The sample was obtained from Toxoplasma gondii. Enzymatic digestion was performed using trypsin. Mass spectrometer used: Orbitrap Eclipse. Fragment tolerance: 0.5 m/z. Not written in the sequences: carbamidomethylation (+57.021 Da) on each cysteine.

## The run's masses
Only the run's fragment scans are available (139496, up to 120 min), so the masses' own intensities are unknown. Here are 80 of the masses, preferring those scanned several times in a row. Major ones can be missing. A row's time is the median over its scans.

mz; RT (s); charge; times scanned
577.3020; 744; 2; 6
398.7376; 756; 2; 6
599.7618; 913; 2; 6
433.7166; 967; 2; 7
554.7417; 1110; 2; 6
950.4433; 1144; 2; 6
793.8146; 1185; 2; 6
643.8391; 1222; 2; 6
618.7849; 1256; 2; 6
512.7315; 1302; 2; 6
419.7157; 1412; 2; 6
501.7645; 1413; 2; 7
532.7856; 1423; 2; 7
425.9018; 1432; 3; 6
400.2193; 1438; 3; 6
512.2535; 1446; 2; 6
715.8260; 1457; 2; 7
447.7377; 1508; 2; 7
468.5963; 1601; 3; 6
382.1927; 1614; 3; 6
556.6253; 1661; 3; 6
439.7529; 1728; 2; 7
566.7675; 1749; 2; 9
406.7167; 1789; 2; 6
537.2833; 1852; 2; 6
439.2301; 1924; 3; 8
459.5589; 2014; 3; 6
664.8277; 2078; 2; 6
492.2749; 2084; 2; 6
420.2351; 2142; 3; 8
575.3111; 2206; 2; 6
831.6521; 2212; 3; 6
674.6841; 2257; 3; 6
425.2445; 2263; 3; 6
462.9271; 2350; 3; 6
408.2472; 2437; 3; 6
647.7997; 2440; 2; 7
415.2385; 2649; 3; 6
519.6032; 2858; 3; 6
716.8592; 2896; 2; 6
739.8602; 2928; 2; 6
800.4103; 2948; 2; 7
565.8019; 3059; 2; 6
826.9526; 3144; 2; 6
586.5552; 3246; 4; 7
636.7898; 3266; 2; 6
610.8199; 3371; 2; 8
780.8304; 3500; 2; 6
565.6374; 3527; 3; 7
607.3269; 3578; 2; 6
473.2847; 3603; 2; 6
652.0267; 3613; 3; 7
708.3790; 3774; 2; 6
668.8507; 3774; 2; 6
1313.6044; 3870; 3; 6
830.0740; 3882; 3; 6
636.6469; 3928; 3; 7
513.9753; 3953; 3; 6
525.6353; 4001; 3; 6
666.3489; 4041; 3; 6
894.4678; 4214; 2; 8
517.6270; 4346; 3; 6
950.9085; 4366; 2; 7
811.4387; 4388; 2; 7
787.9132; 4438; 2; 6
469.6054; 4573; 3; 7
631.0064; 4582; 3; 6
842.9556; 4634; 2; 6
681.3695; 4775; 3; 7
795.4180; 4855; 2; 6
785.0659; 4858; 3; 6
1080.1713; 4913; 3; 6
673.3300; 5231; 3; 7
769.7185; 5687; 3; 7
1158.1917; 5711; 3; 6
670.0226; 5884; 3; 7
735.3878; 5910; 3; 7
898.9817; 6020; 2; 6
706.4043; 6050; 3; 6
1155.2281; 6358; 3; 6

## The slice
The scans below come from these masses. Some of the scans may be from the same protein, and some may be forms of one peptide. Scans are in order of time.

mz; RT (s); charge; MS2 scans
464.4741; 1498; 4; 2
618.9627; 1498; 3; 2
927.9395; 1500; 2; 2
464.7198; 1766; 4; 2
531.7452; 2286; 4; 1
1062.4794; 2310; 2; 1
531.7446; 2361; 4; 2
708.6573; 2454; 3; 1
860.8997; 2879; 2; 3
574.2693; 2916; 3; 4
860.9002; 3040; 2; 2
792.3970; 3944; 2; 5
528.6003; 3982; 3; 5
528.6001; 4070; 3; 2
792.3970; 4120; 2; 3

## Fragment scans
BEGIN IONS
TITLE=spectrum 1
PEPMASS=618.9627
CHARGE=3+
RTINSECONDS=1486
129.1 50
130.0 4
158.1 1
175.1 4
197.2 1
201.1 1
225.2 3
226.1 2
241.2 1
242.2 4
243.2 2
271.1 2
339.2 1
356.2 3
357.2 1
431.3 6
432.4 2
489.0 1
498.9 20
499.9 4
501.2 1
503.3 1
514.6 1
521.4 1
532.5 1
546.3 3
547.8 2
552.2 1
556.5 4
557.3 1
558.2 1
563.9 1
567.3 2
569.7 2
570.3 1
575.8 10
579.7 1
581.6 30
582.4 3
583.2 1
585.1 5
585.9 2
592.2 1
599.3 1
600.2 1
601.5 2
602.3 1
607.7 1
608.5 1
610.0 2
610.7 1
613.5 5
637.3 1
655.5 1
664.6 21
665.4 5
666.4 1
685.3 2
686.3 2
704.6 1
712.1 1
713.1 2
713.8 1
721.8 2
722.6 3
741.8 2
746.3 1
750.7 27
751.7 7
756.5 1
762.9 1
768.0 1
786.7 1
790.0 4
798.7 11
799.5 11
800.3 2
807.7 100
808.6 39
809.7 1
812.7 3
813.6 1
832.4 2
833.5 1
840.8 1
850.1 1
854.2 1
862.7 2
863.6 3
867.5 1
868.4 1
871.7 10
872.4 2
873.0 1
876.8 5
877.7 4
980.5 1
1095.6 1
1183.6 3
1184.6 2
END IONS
Peak assignments: 175.1 = y1; 431.3 = y3; 546.3 = y4; 498.9 = y7²⁺; 556.5 = y8²⁺; 664.6 = y10²⁺; 721.8 = y11²⁺; 750.7 = y12²⁺; 807.7 = y13²⁺; 871.7 = y14²⁺; 581.6 = y14³⁺; 242.2 = b2; 356.2 = b3; 225.2 = b2-NH3; 798.7 = y13-H2O²⁺ or y13-NH3²⁺; 432.4 = y3 iso1
Suggested sequence: IKNGDSEDFFRDQQR
Confidence: firm, 99%
Source protein: Uncharacterized protein (TGME49_266630, A0A125YLZ6)

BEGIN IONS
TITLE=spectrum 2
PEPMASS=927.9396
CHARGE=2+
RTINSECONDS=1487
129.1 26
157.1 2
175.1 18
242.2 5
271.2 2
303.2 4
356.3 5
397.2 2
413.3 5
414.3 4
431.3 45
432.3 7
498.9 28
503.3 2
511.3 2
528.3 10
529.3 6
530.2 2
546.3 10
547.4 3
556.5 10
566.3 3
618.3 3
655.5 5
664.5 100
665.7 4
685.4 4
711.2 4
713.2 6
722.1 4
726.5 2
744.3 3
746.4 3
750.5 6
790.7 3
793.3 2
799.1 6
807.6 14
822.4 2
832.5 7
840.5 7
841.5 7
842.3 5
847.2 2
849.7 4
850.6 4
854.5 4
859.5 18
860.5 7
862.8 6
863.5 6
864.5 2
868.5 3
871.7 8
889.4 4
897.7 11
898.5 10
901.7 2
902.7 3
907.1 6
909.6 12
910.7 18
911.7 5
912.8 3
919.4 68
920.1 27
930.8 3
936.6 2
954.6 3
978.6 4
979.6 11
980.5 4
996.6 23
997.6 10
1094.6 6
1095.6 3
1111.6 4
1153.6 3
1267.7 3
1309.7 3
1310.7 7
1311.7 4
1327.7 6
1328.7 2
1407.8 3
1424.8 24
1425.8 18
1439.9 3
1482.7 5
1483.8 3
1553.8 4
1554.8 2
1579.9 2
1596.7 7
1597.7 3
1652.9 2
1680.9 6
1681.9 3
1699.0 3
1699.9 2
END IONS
Same neutral mass as scan 1, at another charge and at about the same time. Shared peaks include scan 1's y1, y3, y4, y7²⁺, y8²⁺, y10²⁺, y12²⁺ and y13²⁺.
Peak assignments: 175.1 = y1; 303.2 = y2; 431.3 = y3; 546.3 = y4; 996.6 = y7; 498.9 = y7²⁺; 1111.6 = y8; 556.5 = y8²⁺; 1327.7 = y10; 664.5 = y10²⁺; 750.5 = y12²⁺; 807.6 = y13²⁺; 242.2 = b2; 356.3 = b3; 528.3 = b5; 744.3 = b7; 859.5 = b8; 1153.6 = b10; 1424.8 = b12; 1680.9 = b14; 157.1 = y1-H2O; 685.4 = y5-NH3; 832.5 = y6-NH3; 979.6 = y7-NH3; 1094.6 = y8-NH3; 1310.7 = y10-NH3; 1482.7 = y12-NH3; 1596.7 = y13-NH3; 511.3 = b5-NH3; 726.5 = b7-H2O; 841.5 = b8-H2O; 1407.8 = b12-NH3; 919.4 = prec-H2O²⁺; 432.3 = y3 iso1; 547.4 = y4 iso1; 860.5 = b8 iso1; 980.5 = y7-NH3 iso1; 997.6 = y7 iso1; 1095.6 = y8-NH3 iso1; 1311.7 = y10-NH3 iso1; 1328.7 = y10 iso1; 1425.8 = b12 iso1; 1483.8 = y12-NH3 iso1; 1597.7 = y13-NH3 iso1; 1681.9 = b14 iso1
Suggested sequence: IKNGDSEDFFRDQQR
Confidence: firm, 99%
Source protein: Uncharacterized protein (TGME49_266630, A0A125YLZ6)

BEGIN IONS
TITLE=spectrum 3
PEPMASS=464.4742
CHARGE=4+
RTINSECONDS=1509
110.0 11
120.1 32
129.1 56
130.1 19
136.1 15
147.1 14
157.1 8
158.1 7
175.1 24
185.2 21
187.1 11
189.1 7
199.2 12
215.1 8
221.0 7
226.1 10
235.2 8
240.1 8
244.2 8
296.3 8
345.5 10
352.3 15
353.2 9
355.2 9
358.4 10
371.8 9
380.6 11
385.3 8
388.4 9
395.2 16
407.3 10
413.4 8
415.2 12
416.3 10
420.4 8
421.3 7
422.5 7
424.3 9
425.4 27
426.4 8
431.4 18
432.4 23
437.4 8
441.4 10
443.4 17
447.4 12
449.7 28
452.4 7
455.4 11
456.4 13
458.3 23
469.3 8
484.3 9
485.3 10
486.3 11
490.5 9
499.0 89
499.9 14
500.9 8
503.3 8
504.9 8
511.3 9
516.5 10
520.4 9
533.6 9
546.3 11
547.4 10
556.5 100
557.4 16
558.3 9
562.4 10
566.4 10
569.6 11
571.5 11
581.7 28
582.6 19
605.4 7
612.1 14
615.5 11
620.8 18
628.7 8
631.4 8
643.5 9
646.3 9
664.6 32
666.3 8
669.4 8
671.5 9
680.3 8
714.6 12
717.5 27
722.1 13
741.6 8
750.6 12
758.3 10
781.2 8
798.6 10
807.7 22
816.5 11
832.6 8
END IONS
The same neutral mass as scan 1, at another charge and at about the same time. Shared peaks include that scan's y1, y4, y7²⁺, y8²⁺, y10²⁺ and y11²⁺.
Peak assignments: 175.1 = y1; 546.3 = y4; 499.0 = y7²⁺; 556.5 = y8²⁺; 620.8 = y9²⁺; 664.6 = y10²⁺; 722.1 = y11²⁺; 741.6 = y12-H2O²⁺; 385.3 = a4; 120.1 = imm F
Suggested sequence: IKNGDSEDFFRDQQR
Confidence: firm, 99%
Source protein: Uncharacterized protein (TGME49_266630, A0A125YLZ6)

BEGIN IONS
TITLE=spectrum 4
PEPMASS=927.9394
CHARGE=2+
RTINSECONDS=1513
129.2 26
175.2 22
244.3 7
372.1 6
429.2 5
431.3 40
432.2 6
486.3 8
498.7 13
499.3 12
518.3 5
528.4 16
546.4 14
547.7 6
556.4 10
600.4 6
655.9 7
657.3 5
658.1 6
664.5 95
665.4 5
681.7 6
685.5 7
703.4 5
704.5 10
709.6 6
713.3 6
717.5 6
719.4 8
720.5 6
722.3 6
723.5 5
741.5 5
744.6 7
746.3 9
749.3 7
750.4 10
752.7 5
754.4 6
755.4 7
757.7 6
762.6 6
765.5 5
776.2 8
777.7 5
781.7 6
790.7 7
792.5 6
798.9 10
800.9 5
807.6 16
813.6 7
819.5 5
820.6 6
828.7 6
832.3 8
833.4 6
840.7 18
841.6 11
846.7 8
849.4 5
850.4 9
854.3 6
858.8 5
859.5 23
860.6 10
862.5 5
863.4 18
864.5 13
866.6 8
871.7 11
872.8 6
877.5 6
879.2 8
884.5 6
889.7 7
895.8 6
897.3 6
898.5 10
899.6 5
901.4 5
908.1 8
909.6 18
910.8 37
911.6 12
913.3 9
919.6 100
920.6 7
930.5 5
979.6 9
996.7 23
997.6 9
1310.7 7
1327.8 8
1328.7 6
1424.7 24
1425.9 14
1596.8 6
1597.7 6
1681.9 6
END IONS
Same precursor as scan 2 and at about the same time. Shared peaks include that scan's y3, y4, y7, y8²⁺, y10, y10²⁺, y12²⁺ and y13²⁺.
Peak assignments: 175.2 = y1; 431.3 = y3; 546.4 = y4; 849.4 = y6; 996.7 = y7; 556.4 = y8²⁺; 1327.8 = y10; 664.5 = y10²⁺; 750.4 = y12²⁺; 807.6 = y13²⁺; 871.7 = y14²⁺; 528.4 = b5; 859.5 = b8; 1424.7 = b12; 685.5 = y5-NH3; 979.6 = y7-NH3; 1310.7 = y10-NH3; 1596.8 = y13-NH3; 432.2 = y3 iso1; 860.6 = b8 iso1; 997.6 = y7 iso1; 1328.7 = y10 iso1; 1425.9 = b12 iso1; 1597.7 = y13-NH3 iso1
Suggested sequence: IKNGDSEDFFRDQQR
Confidence: firm, 99%
Source protein: Uncharacterized protein (TGME49_266630, A0A125YLZ6)

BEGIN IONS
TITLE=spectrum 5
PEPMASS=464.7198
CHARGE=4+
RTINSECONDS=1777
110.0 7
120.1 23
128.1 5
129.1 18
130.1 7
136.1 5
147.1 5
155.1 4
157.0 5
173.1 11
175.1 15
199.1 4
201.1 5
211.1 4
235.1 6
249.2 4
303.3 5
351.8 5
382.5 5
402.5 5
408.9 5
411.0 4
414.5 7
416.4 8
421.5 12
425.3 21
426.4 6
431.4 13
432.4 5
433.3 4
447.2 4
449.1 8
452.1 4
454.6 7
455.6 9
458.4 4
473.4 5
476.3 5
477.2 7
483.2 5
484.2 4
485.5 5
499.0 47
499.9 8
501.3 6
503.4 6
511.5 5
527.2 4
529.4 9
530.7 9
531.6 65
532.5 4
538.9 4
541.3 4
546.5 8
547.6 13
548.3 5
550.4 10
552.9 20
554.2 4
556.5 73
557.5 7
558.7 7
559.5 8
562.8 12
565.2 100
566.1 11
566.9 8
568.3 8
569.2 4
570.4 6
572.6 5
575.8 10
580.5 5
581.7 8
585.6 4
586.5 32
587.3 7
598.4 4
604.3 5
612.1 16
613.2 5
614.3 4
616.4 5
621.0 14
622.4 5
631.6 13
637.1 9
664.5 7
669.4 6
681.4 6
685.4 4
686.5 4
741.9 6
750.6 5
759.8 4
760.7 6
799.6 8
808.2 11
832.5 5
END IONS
Against scan 3, the neutral mass is about 0.98 Da heavier. Recurring here: that scan's y1, y4, y7²⁺, y8²⁺ and y9²⁺.
Peak assignments: 175.1 = y1; 303.3 = y2; 431.4 = y3; 546.5 = y4; 425.3 = y6²⁺; 499.0 = y7²⁺; 556.5 = y8²⁺; 621.0 = y9²⁺; 808.2 = y13²⁺; 529.4 = b5; 616.4 = b6; 547.6 = y8-H2O²⁺; 612.1 = y9-H2O²⁺; 120.1 = imm F; 432.4 = y3 iso1
Suggested sequence: IKN[Deamidated]GDSEDFFRDQQR
Confidence: firm, 99%
Source protein: Uncharacterized protein (TGME49_266630, A0A125YLZ6)

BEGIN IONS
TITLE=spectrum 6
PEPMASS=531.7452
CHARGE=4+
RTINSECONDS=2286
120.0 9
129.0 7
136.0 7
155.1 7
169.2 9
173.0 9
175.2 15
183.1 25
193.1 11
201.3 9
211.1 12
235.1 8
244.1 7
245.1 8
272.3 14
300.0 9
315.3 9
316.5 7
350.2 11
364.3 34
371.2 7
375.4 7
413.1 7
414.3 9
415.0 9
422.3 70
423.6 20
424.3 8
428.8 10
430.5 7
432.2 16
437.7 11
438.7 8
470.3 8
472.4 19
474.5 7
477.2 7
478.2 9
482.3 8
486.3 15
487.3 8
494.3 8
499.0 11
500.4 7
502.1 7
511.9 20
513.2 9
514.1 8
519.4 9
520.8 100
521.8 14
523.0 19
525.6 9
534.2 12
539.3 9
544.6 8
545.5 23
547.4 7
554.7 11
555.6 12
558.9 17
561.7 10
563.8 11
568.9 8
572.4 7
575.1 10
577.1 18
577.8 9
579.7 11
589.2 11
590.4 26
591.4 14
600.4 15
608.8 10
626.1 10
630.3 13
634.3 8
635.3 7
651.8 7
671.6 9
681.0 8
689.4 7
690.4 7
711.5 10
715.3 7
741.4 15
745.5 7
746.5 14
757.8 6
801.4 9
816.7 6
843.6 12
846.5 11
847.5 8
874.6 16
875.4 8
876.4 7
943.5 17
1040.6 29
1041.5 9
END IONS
Peak assignments: 175.2 = y1; 375.4 = y3; 432.2 = y4; 547.4 = y5; 741.4 = y7; 371.2 = y7²⁺; 943.5 = y9; 472.4 = y9²⁺; 1040.6 = y10; 520.8 = y10²⁺; 630.3 = b5; 364.3 = b6²⁺; 437.7 = b7²⁺; 486.3 = b8²⁺; 690.4 = y13-H2O²⁺; 626.1 = y12²⁺ or b11-H2O²⁺; 1041.5 = y10 iso1
Suggested sequence: SCREPPFPLPSDGHDGAER
Confidence: firm, 99%
Source protein: Uncharacterized protein (TGME49_266630, A0A125YLZ6)

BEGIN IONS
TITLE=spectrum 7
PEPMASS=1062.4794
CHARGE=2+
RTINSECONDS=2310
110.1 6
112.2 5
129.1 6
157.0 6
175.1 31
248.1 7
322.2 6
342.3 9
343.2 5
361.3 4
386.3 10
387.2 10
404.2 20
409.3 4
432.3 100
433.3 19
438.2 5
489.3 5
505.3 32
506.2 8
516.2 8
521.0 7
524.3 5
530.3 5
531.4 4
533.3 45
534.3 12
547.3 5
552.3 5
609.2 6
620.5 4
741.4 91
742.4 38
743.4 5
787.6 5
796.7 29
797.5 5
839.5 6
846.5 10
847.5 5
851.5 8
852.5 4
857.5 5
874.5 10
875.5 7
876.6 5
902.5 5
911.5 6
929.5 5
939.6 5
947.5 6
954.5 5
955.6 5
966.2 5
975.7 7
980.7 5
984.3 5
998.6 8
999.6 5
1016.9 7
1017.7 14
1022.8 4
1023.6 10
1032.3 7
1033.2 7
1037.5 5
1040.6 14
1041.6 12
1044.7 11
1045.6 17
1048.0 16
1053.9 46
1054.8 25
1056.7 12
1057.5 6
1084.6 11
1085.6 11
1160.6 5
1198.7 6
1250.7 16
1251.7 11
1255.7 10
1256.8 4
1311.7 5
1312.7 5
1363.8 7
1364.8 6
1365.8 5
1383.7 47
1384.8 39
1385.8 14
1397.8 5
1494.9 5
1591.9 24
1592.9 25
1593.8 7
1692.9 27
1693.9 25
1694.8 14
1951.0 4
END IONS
Same neutral mass as scan 6, at another charge and at about the same time. Shared peaks include that scan's y1, y4, y5, y7, y10 and y10²⁺.
Peak assignments: 175.1 = y1; 432.3 = y4; 547.3 = y5; 741.4 = y7; 1040.6 = y10; 521.0 = y10²⁺; 1250.7 = y12; 1397.8 = y13; 1494.9 = y14; 1591.9 = y15; 796.7 = y15²⁺; 248.1 = b2; 404.2 = b3; 533.3 = b4; 874.5 = b7; 1084.6 = b9; 1383.7 = b12; 1692.9 = b15; 530.3 = y5-NH3; 386.3 = b3-H2O; 516.2 = b4-NH3; 857.5 = b7-NH3; 954.5 = b8-NH3; 505.3 = a4; 846.5 = a7; 1056.7 = a9; 1053.9 = prec-H2O²⁺; 110.1 = imm H; 433.3 = y4 iso1; 534.3 = b4 iso1; 742.4 = y7 iso1; 1384.8 = b12 iso1; 1592.9 = y15 iso1; 1693.9 = b15 iso1
Suggested sequence: SCREPPFPLPSDGHDGAER
Confidence: firm, 99%
Source protein: Uncharacterized protein (TGME49_266630, A0A125YLZ6)

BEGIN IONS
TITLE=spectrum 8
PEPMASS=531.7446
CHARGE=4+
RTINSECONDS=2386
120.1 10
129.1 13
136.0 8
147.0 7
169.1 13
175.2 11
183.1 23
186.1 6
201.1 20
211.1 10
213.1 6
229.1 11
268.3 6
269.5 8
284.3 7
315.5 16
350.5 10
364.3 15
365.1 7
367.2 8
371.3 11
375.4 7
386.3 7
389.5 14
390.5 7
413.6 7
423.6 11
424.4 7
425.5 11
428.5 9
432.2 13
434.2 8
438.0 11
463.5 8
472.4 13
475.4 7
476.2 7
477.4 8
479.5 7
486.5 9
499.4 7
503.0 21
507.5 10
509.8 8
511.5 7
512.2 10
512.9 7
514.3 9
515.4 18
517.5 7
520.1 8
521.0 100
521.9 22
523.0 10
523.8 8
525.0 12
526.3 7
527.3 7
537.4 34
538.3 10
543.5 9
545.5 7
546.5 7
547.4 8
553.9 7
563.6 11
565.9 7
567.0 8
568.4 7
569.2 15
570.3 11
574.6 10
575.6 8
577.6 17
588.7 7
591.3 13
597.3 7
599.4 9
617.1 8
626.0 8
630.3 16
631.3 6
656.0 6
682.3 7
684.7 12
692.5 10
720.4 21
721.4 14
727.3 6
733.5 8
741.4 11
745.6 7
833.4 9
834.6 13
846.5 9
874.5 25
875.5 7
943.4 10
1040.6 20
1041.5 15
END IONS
Same precursor as scan 6, but 2 min later. Recurring here: scan 6's y4, y5, y7, y7²⁺, y9, y9²⁺, y10 and y10²⁺.
Peak assignments: 175.2 = y1; 375.4 = y3; 432.2 = y4; 547.4 = y5; 741.4 = y7; 371.3 = y7²⁺; 943.4 = y9; 472.4 = y9²⁺; 1040.6 = y10; 521.0 = y10²⁺; 577.6 = y11²⁺; 574.6 = y16³⁺; 630.3 = b5; 727.3 = b6; 364.3 = b6²⁺; 874.5 = b7; 438.0 = b7²⁺; 486.5 = b8²⁺; 591.3 = b10²⁺; 692.5 = b12²⁺; 120.1 = imm F; 631.3 = b5 iso1; 1041.5 = y10 iso1
Suggested sequence: SCREPPFPLPSDGHDGAER
Confidence: firm, 99%
Source protein: Uncharacterized protein (TGME49_266630, A0A125YLZ6)

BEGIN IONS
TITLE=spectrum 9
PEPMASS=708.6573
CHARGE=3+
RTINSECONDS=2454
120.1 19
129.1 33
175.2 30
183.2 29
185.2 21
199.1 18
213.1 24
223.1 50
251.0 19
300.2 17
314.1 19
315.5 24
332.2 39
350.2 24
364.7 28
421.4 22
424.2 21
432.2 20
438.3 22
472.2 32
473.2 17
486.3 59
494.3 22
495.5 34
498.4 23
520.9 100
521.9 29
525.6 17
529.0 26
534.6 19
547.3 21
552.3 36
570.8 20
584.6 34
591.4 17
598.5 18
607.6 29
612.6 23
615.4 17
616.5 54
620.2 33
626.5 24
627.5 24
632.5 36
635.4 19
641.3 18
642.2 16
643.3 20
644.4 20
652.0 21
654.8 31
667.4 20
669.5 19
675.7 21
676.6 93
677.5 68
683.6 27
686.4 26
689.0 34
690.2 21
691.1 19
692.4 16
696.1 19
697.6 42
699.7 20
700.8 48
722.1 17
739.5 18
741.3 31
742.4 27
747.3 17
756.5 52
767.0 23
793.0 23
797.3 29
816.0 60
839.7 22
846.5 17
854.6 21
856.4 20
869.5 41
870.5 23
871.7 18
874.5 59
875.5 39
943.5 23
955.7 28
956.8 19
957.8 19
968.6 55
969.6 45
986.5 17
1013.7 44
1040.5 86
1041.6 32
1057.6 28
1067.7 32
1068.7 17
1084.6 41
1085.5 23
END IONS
Same neutral mass as scan 8, at another charge. The peaks in common include that scan's y1, y4, y5, y7, y9, y9²⁺, y10 and y10²⁺.
Peak assignments: 175.2 = y1; 432.2 = y4; 547.3 = y5; 741.3 = y7; 856.4 = y8; 943.5 = y9; 472.2 = y9²⁺; 1040.5 = y10; 520.9 = y10²⁺; 874.5 = b7; 486.3 = b8²⁺; 1084.6 = b9; 591.4 = b10²⁺; 692.4 = b12²⁺; 120.1 = imm F; 1041.6 = y10 iso1; 1085.5 = b9 iso1
Suggested sequence: SCREPPFPLPSDGHDGAER
Confidence: firm, 99%
Source protein: Uncharacterized protein (TGME49_266630, A0A125YLZ6)

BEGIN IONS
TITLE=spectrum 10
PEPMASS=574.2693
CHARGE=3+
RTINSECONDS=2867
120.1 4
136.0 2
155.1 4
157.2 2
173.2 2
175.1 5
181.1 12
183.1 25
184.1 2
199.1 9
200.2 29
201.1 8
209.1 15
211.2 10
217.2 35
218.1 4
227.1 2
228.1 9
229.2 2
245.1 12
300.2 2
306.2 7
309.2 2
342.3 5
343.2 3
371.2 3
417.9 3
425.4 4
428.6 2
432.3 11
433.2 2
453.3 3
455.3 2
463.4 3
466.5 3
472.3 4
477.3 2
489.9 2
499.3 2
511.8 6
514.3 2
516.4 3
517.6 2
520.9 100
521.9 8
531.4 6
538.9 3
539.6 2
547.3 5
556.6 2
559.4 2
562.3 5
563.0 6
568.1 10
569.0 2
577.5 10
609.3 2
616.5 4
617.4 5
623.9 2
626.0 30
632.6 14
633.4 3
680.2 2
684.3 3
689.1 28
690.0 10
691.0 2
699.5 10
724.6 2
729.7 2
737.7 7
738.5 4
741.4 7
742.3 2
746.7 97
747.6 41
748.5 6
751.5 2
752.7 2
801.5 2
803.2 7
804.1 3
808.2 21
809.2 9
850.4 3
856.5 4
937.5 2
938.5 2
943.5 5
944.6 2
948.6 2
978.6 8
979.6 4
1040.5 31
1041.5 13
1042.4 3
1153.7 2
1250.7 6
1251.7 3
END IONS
Compared with scan 7, the neutral mass is about 403.16 Da lighter. The peaks in common include scan 7's y1, y4, y5, y7, y10, y10²⁺ and y12.
Peak assignments: 175.1 = y1; 432.3 = y4; 547.3 = y5; 684.3 = y6; 741.4 = y7; 856.5 = y8; 943.5 = y9; 472.3 = y9²⁺; 1040.5 = y10; 520.9 = y10²⁺; 1153.7 = y11; 577.5 = y11²⁺; 1250.7 = y12; 626.0 = y12²⁺; 699.5 = y13²⁺; 227.1 = b2; 209.1 = b2-H2O; 306.2 = b3-H2O; 453.3 = b4-H2O; 199.1 = a2; 120.1 = imm F; 742.3 = y7 iso1; 944.6 = y9 iso1; 1041.5 = y10 iso1; 1251.7 = y12 iso1
Suggested sequence: EPPFPLPSDGHDGAER
Confidence: firm, 99%
Source protein: Uncharacterized protein (TGME49_266630, A0A125YLZ6)

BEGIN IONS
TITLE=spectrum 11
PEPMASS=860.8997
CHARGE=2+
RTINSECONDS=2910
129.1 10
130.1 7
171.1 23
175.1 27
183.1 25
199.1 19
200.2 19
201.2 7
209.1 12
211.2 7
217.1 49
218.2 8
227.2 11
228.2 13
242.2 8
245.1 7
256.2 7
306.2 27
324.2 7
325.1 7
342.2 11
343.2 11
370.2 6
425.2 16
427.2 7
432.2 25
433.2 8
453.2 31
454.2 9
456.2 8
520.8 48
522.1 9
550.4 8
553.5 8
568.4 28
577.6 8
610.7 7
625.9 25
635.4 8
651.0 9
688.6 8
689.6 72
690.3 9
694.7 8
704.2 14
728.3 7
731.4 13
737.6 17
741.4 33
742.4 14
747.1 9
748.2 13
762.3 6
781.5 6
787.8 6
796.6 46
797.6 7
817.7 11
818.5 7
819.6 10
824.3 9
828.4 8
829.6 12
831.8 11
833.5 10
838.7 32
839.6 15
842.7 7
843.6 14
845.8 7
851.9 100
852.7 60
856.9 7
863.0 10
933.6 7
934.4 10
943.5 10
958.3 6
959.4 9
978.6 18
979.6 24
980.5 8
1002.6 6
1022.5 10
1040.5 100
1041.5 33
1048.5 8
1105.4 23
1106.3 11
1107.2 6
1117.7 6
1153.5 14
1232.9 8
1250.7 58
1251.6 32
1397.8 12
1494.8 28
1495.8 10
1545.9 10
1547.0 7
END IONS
The same neutral mass as scan 10, in a different charge state. The peaks in common include that scan's y4, y7, y9, y10, y10²⁺, y11, y12 and y12²⁺.
Peak assignments: 175.1 = y1; 432.2 = y4; 741.4 = y7; 943.5 = y9; 1040.5 = y10; 520.8 = y10²⁺; 1153.5 = y11; 1250.7 = y12; 625.9 = y12²⁺; 1397.8 = y13; 1494.8 = y14; 748.2 = y14²⁺; 796.6 = y15²⁺; 227.2 = b2; 324.2 = b3; 568.4 = b5; 1022.5 = y10-H2O; 209.1 = b2-H2O; 306.2 = b3-H2O; 453.2 = b4-H2O; 550.4 = b5-H2O; 199.1 = a2; 851.9 = prec-H2O²⁺; 433.2 = y4 iso1; 454.2 = b4-H2O iso1; 742.4 = y7 iso1; 1041.5 = y10 iso1; 1251.6 = y12 iso1; 1495.8 = y14 iso1
Suggested sequence: EPPFPLPSDGHDGAER
Confidence: firm, 99%
Source protein: Uncharacterized protein (TGME49_266630, A0A125YLZ6)

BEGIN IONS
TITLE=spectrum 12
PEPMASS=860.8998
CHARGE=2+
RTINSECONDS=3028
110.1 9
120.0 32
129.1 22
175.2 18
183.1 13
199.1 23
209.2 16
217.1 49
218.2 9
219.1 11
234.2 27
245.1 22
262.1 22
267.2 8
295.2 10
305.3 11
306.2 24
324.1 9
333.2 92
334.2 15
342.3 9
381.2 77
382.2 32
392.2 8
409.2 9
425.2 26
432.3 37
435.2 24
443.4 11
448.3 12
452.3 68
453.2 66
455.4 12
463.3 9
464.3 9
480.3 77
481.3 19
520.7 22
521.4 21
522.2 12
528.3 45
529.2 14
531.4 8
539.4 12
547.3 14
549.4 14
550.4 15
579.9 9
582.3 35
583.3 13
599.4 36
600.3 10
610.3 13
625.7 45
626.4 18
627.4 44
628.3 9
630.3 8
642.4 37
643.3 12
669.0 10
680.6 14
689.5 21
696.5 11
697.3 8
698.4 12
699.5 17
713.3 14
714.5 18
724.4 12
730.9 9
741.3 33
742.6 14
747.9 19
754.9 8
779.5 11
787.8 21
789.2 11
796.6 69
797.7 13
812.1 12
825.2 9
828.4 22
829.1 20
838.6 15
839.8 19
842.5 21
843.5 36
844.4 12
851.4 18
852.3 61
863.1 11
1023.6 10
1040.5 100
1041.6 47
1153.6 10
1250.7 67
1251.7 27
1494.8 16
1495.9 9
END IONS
Same precursor as scan 11, but 2 min later. Recurring here: scan 11's y7, y10, y11, y12, y12²⁺, y14, y14²⁺ and y15²⁺.
Peak assignments: 175.2 = y1; 432.3 = y4; 547.3 = y5; 741.3 = y7; 1040.5 = y10; 1153.6 = y11; 1250.7 = y12; 625.7 = y12²⁺; 699.5 = y13²⁺; 1494.8 = y14; 747.9 = y14²⁺; 796.6 = y15²⁺; 324.1 = b3; 724.4 = y7-NH3; 209.2 = b2-H2O; 306.2 = b3-H2O; 550.4 = b5-H2O; 199.1 = a2; 443.4 = a4; 852.3 = prec-H2O²⁺; 110.1 = imm H; 120.0 = imm F; 1041.6 = y10 iso1; 1251.7 = y12 iso1; 1495.9 = y14 iso1
Suggested sequence: EPPFPLPSDGHDGAER
Confidence: firm, 99%
Source protein: Uncharacterized protein (TGME49_266630, A0A125YLZ6)

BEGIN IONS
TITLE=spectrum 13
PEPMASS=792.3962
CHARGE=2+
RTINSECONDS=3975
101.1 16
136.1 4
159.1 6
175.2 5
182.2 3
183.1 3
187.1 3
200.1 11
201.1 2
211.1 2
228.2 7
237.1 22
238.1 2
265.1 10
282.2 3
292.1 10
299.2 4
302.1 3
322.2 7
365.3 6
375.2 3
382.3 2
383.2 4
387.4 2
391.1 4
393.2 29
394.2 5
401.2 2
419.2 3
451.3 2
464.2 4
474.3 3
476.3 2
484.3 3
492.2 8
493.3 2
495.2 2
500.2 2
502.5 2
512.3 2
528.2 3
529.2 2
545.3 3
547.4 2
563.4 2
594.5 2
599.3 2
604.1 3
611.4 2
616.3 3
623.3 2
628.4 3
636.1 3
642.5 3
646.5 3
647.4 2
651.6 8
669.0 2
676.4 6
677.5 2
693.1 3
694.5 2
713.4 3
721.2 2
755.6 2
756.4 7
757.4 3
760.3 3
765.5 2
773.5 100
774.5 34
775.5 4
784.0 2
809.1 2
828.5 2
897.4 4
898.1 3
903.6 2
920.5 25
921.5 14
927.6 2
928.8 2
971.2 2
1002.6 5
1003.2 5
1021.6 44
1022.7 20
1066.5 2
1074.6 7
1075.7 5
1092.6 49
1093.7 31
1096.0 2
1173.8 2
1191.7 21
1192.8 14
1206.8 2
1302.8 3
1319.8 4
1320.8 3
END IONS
Peak assignments: 175.2 = y1; 322.2 = y2; 451.3 = y3; 676.4 = y5; 773.5 = y6; 920.5 = y7; 1021.6 = y8; 1092.6 = y9; 1191.7 = y10; 1319.8 = y11; 265.1 = b2; 393.2 = b3; 492.2 = b4; 563.4 = b5; 756.4 = y6-NH3; 903.6 = y7-NH3; 1074.6 = y9-H2O; 375.2 = b3-H2O; 474.3 = b4-H2O; 545.3 = b5-H2O; 237.1 = a2; 365.3 = a3; 464.2 = a4; 136.1 = imm Y; 394.2 = b3 iso1; 493.3 = b4 iso1; 677.5 = y5 iso1; 757.4 = y6-NH3 iso1; 774.5 = y6 iso1; 921.5 = y7 iso1; 1022.7 = y8 iso1; 1093.7 = y9 iso1; 1192.8 = y10 iso1; 1320.8 = y11 iso1
Suggested sequence: TYQVATFPPQEFR
Confidence: firm, 99%
Source protein: Uncharacterized protein (TGME49_266630, A0A125YLZ6)

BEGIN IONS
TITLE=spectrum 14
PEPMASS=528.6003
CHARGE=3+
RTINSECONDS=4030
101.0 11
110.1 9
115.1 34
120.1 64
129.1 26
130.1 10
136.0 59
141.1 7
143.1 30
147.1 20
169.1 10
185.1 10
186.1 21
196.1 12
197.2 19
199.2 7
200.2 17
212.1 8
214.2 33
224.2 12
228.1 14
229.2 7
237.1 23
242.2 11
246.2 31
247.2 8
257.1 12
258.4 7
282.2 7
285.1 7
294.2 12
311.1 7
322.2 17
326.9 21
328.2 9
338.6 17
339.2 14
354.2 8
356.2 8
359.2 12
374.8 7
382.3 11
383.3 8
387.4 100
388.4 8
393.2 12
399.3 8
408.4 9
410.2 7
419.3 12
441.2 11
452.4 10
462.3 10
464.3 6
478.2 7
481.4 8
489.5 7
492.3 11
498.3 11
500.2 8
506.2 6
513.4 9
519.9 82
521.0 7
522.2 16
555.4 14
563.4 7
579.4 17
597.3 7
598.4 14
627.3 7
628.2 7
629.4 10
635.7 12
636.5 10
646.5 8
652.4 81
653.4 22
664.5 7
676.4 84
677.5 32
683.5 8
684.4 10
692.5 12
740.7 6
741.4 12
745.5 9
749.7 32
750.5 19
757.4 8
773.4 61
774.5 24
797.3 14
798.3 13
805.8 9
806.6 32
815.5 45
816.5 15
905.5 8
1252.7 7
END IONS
The same neutral mass as scan 13, at another charge. The peaks in common include scan 13's b3, b4, b5, y2, y5 and y6.
Peak assignments: 322.2 = y2; 579.4 = y4; 676.4 = y5; 773.4 = y6; 387.4 = y6²⁺; 393.2 = b3; 492.3 = b4; 563.4 = b5; 664.5 = b6; 237.1 = a2; 464.3 = a4; 120.1 = imm F; 136.0 = imm Y; 677.5 = y5 iso1; 774.5 = y6 iso1
Suggested sequence: TYQVATFPPQEFR
Confidence: firm, 99%
Source protein: Uncharacterized protein (TGME49_266630, A0A125YLZ6)

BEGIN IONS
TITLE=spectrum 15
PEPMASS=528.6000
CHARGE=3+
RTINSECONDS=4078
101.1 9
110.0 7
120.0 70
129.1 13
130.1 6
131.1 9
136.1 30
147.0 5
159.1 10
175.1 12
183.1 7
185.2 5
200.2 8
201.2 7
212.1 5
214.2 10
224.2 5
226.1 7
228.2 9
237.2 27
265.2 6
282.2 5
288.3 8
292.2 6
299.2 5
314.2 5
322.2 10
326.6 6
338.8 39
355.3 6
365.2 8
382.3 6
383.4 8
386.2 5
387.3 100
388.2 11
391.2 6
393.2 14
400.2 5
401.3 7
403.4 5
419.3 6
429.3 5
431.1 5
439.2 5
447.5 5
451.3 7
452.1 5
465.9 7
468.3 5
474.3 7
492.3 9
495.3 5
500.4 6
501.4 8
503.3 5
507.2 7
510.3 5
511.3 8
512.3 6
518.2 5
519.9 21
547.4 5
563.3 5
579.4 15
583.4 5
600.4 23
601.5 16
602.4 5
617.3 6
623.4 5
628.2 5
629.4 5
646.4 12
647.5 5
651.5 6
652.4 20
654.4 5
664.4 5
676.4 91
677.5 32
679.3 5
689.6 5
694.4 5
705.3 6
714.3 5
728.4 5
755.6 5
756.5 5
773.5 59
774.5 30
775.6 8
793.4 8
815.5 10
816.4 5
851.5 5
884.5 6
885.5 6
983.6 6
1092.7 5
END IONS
The same neutral mass as scan 13, in a different charge state, but 2 min later. The peaks in common include scan 13's b3, b4, b5, y1, y2, y3, y5 and y6.
Peak assignments: 175.1 = y1; 322.2 = y2; 451.3 = y3; 579.4 = y4; 676.4 = y5; 338.8 = y5²⁺; 773.5 = y6; 387.3 = y6²⁺; 511.3 = y8²⁺; 265.2 = b2; 393.2 = b3; 492.3 = b4; 563.3 = b5; 664.4 = b6; 474.3 = b4-H2O; 646.4 = b6-H2O; 793.4 = b7-H2O; 237.2 = a2; 365.2 = a3; 120.0 = imm F; 136.1 = imm Y; 647.5 = b6-H2O iso1; 677.5 = y5 iso1; 774.5 = y6 iso1
Suggested sequence: TYQVATFPPQEFR
Confidence: firm, 99%
Source protein: Uncharacterized protein (TGME49_266630, A0A125YLZ6)

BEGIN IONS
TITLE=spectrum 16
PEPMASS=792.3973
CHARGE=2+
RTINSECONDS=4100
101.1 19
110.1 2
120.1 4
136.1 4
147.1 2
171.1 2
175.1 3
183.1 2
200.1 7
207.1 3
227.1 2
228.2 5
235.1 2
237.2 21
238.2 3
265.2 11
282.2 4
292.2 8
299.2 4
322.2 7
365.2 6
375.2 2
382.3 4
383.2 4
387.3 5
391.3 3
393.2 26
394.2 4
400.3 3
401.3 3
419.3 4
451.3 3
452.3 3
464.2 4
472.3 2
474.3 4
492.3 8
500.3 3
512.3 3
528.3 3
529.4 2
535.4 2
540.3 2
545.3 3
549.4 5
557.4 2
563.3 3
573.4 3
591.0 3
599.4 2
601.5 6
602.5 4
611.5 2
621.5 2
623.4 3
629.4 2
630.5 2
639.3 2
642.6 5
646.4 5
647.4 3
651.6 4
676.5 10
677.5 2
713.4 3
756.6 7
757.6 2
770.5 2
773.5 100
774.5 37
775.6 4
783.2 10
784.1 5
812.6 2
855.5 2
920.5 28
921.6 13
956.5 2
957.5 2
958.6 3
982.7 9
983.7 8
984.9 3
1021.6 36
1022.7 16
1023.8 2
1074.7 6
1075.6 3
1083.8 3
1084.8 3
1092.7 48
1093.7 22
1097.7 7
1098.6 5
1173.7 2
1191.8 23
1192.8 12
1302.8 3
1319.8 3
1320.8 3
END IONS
Same neutral mass as scan 14, in a different charge state. The peaks in common include that scan's b3, b4, b5, y2, y5 and y6.
Peak assignments: 175.1 = y1; 322.2 = y2; 451.3 = y3; 676.5 = y5; 773.5 = y6; 920.5 = y7; 1021.6 = y8; 1092.7 = y9; 1191.8 = y10; 1319.8 = y11; 265.2 = b2; 393.2 = b3; 492.3 = b4; 563.3 = b5; 1074.7 = y9-H2O; 1173.7 = y10-H2O; 1302.8 = y11-NH3; 375.2 = b3-H2O; 474.3 = b4-H2O; 545.3 = b5-H2O; 646.4 = b6-H2O; 237.2 = a2; 365.2 = a3; 535.4 = a5; 783.2 = prec-H2O²⁺; 120.1 = imm F; 136.1 = imm Y; 394.2 = b3 iso1; 677.5 = y5 iso1; 774.5 = y6 iso1; 921.6 = y7 iso1; 1022.7 = y8 iso1; 1093.7 = y9 iso1; 1192.8 = y10 iso1; 1320.8 = y11 iso1
Suggested sequence: TYQVATFPPQEFR
Confidence: firm, 99%
Source protein: Uncharacterized protein (TGME49_266630, A0A125YLZ6)

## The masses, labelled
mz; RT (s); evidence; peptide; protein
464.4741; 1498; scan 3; IKNGDSEDFFRDQQR; Uncharacterized protein (A0A125YLZ6)
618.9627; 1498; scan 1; IKNGDSEDFFRDQQR; Uncharacterized protein (A0A125YLZ6)
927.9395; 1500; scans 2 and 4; IKNGDSEDFFRDQQR; Uncharacterized protein (A0A125YLZ6)
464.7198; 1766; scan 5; IKN[Deamidated]GDSEDFFRDQQR; Uncharacterized protein (A0A125YLZ6)
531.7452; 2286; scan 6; SCREPPFPLPSDGHDGAER; Uncharacterized protein (A0A125YLZ6)
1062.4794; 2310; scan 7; SCREPPFPLPSDGHDGAER; Uncharacterized protein (A0A125YLZ6)
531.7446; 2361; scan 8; SCREPPFPLPSDGHDGAER; Uncharacterized protein (A0A125YLZ6)
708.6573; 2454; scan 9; SCREPPFPLPSDGHDGAER; Uncharacterized protein (A0A125YLZ6)
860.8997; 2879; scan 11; EPPFPLPSDGHDGAER; Uncharacterized protein (A0A125YLZ6)
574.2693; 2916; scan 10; EPPFPLPSDGHDGAER; Uncharacterized protein (A0A125YLZ6)
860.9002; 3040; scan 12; EPPFPLPSDGHDGAER; Uncharacterized protein (A0A125YLZ6)
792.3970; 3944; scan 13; TYQVATFPPQEFR; Uncharacterized protein (A0A125YLZ6)
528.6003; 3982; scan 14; TYQVATFPPQEFR; Uncharacterized protein (A0A125YLZ6)
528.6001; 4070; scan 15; TYQVATFPPQEFR; Uncharacterized protein (A0A125YLZ6)
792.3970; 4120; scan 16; TYQVATFPPQEFR; Uncharacterized protein (A0A125YLZ6)

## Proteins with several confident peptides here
- Scans 1, 2, 3, 4, 5, 6, 7, 8, 9, 10, 11, 12, 13, 14, 15 and 16: 4 peptides of Uncharacterized protein (TGME49_266630, A0A125YLZ6). These scans cover residues 167-213 of its 582 residues.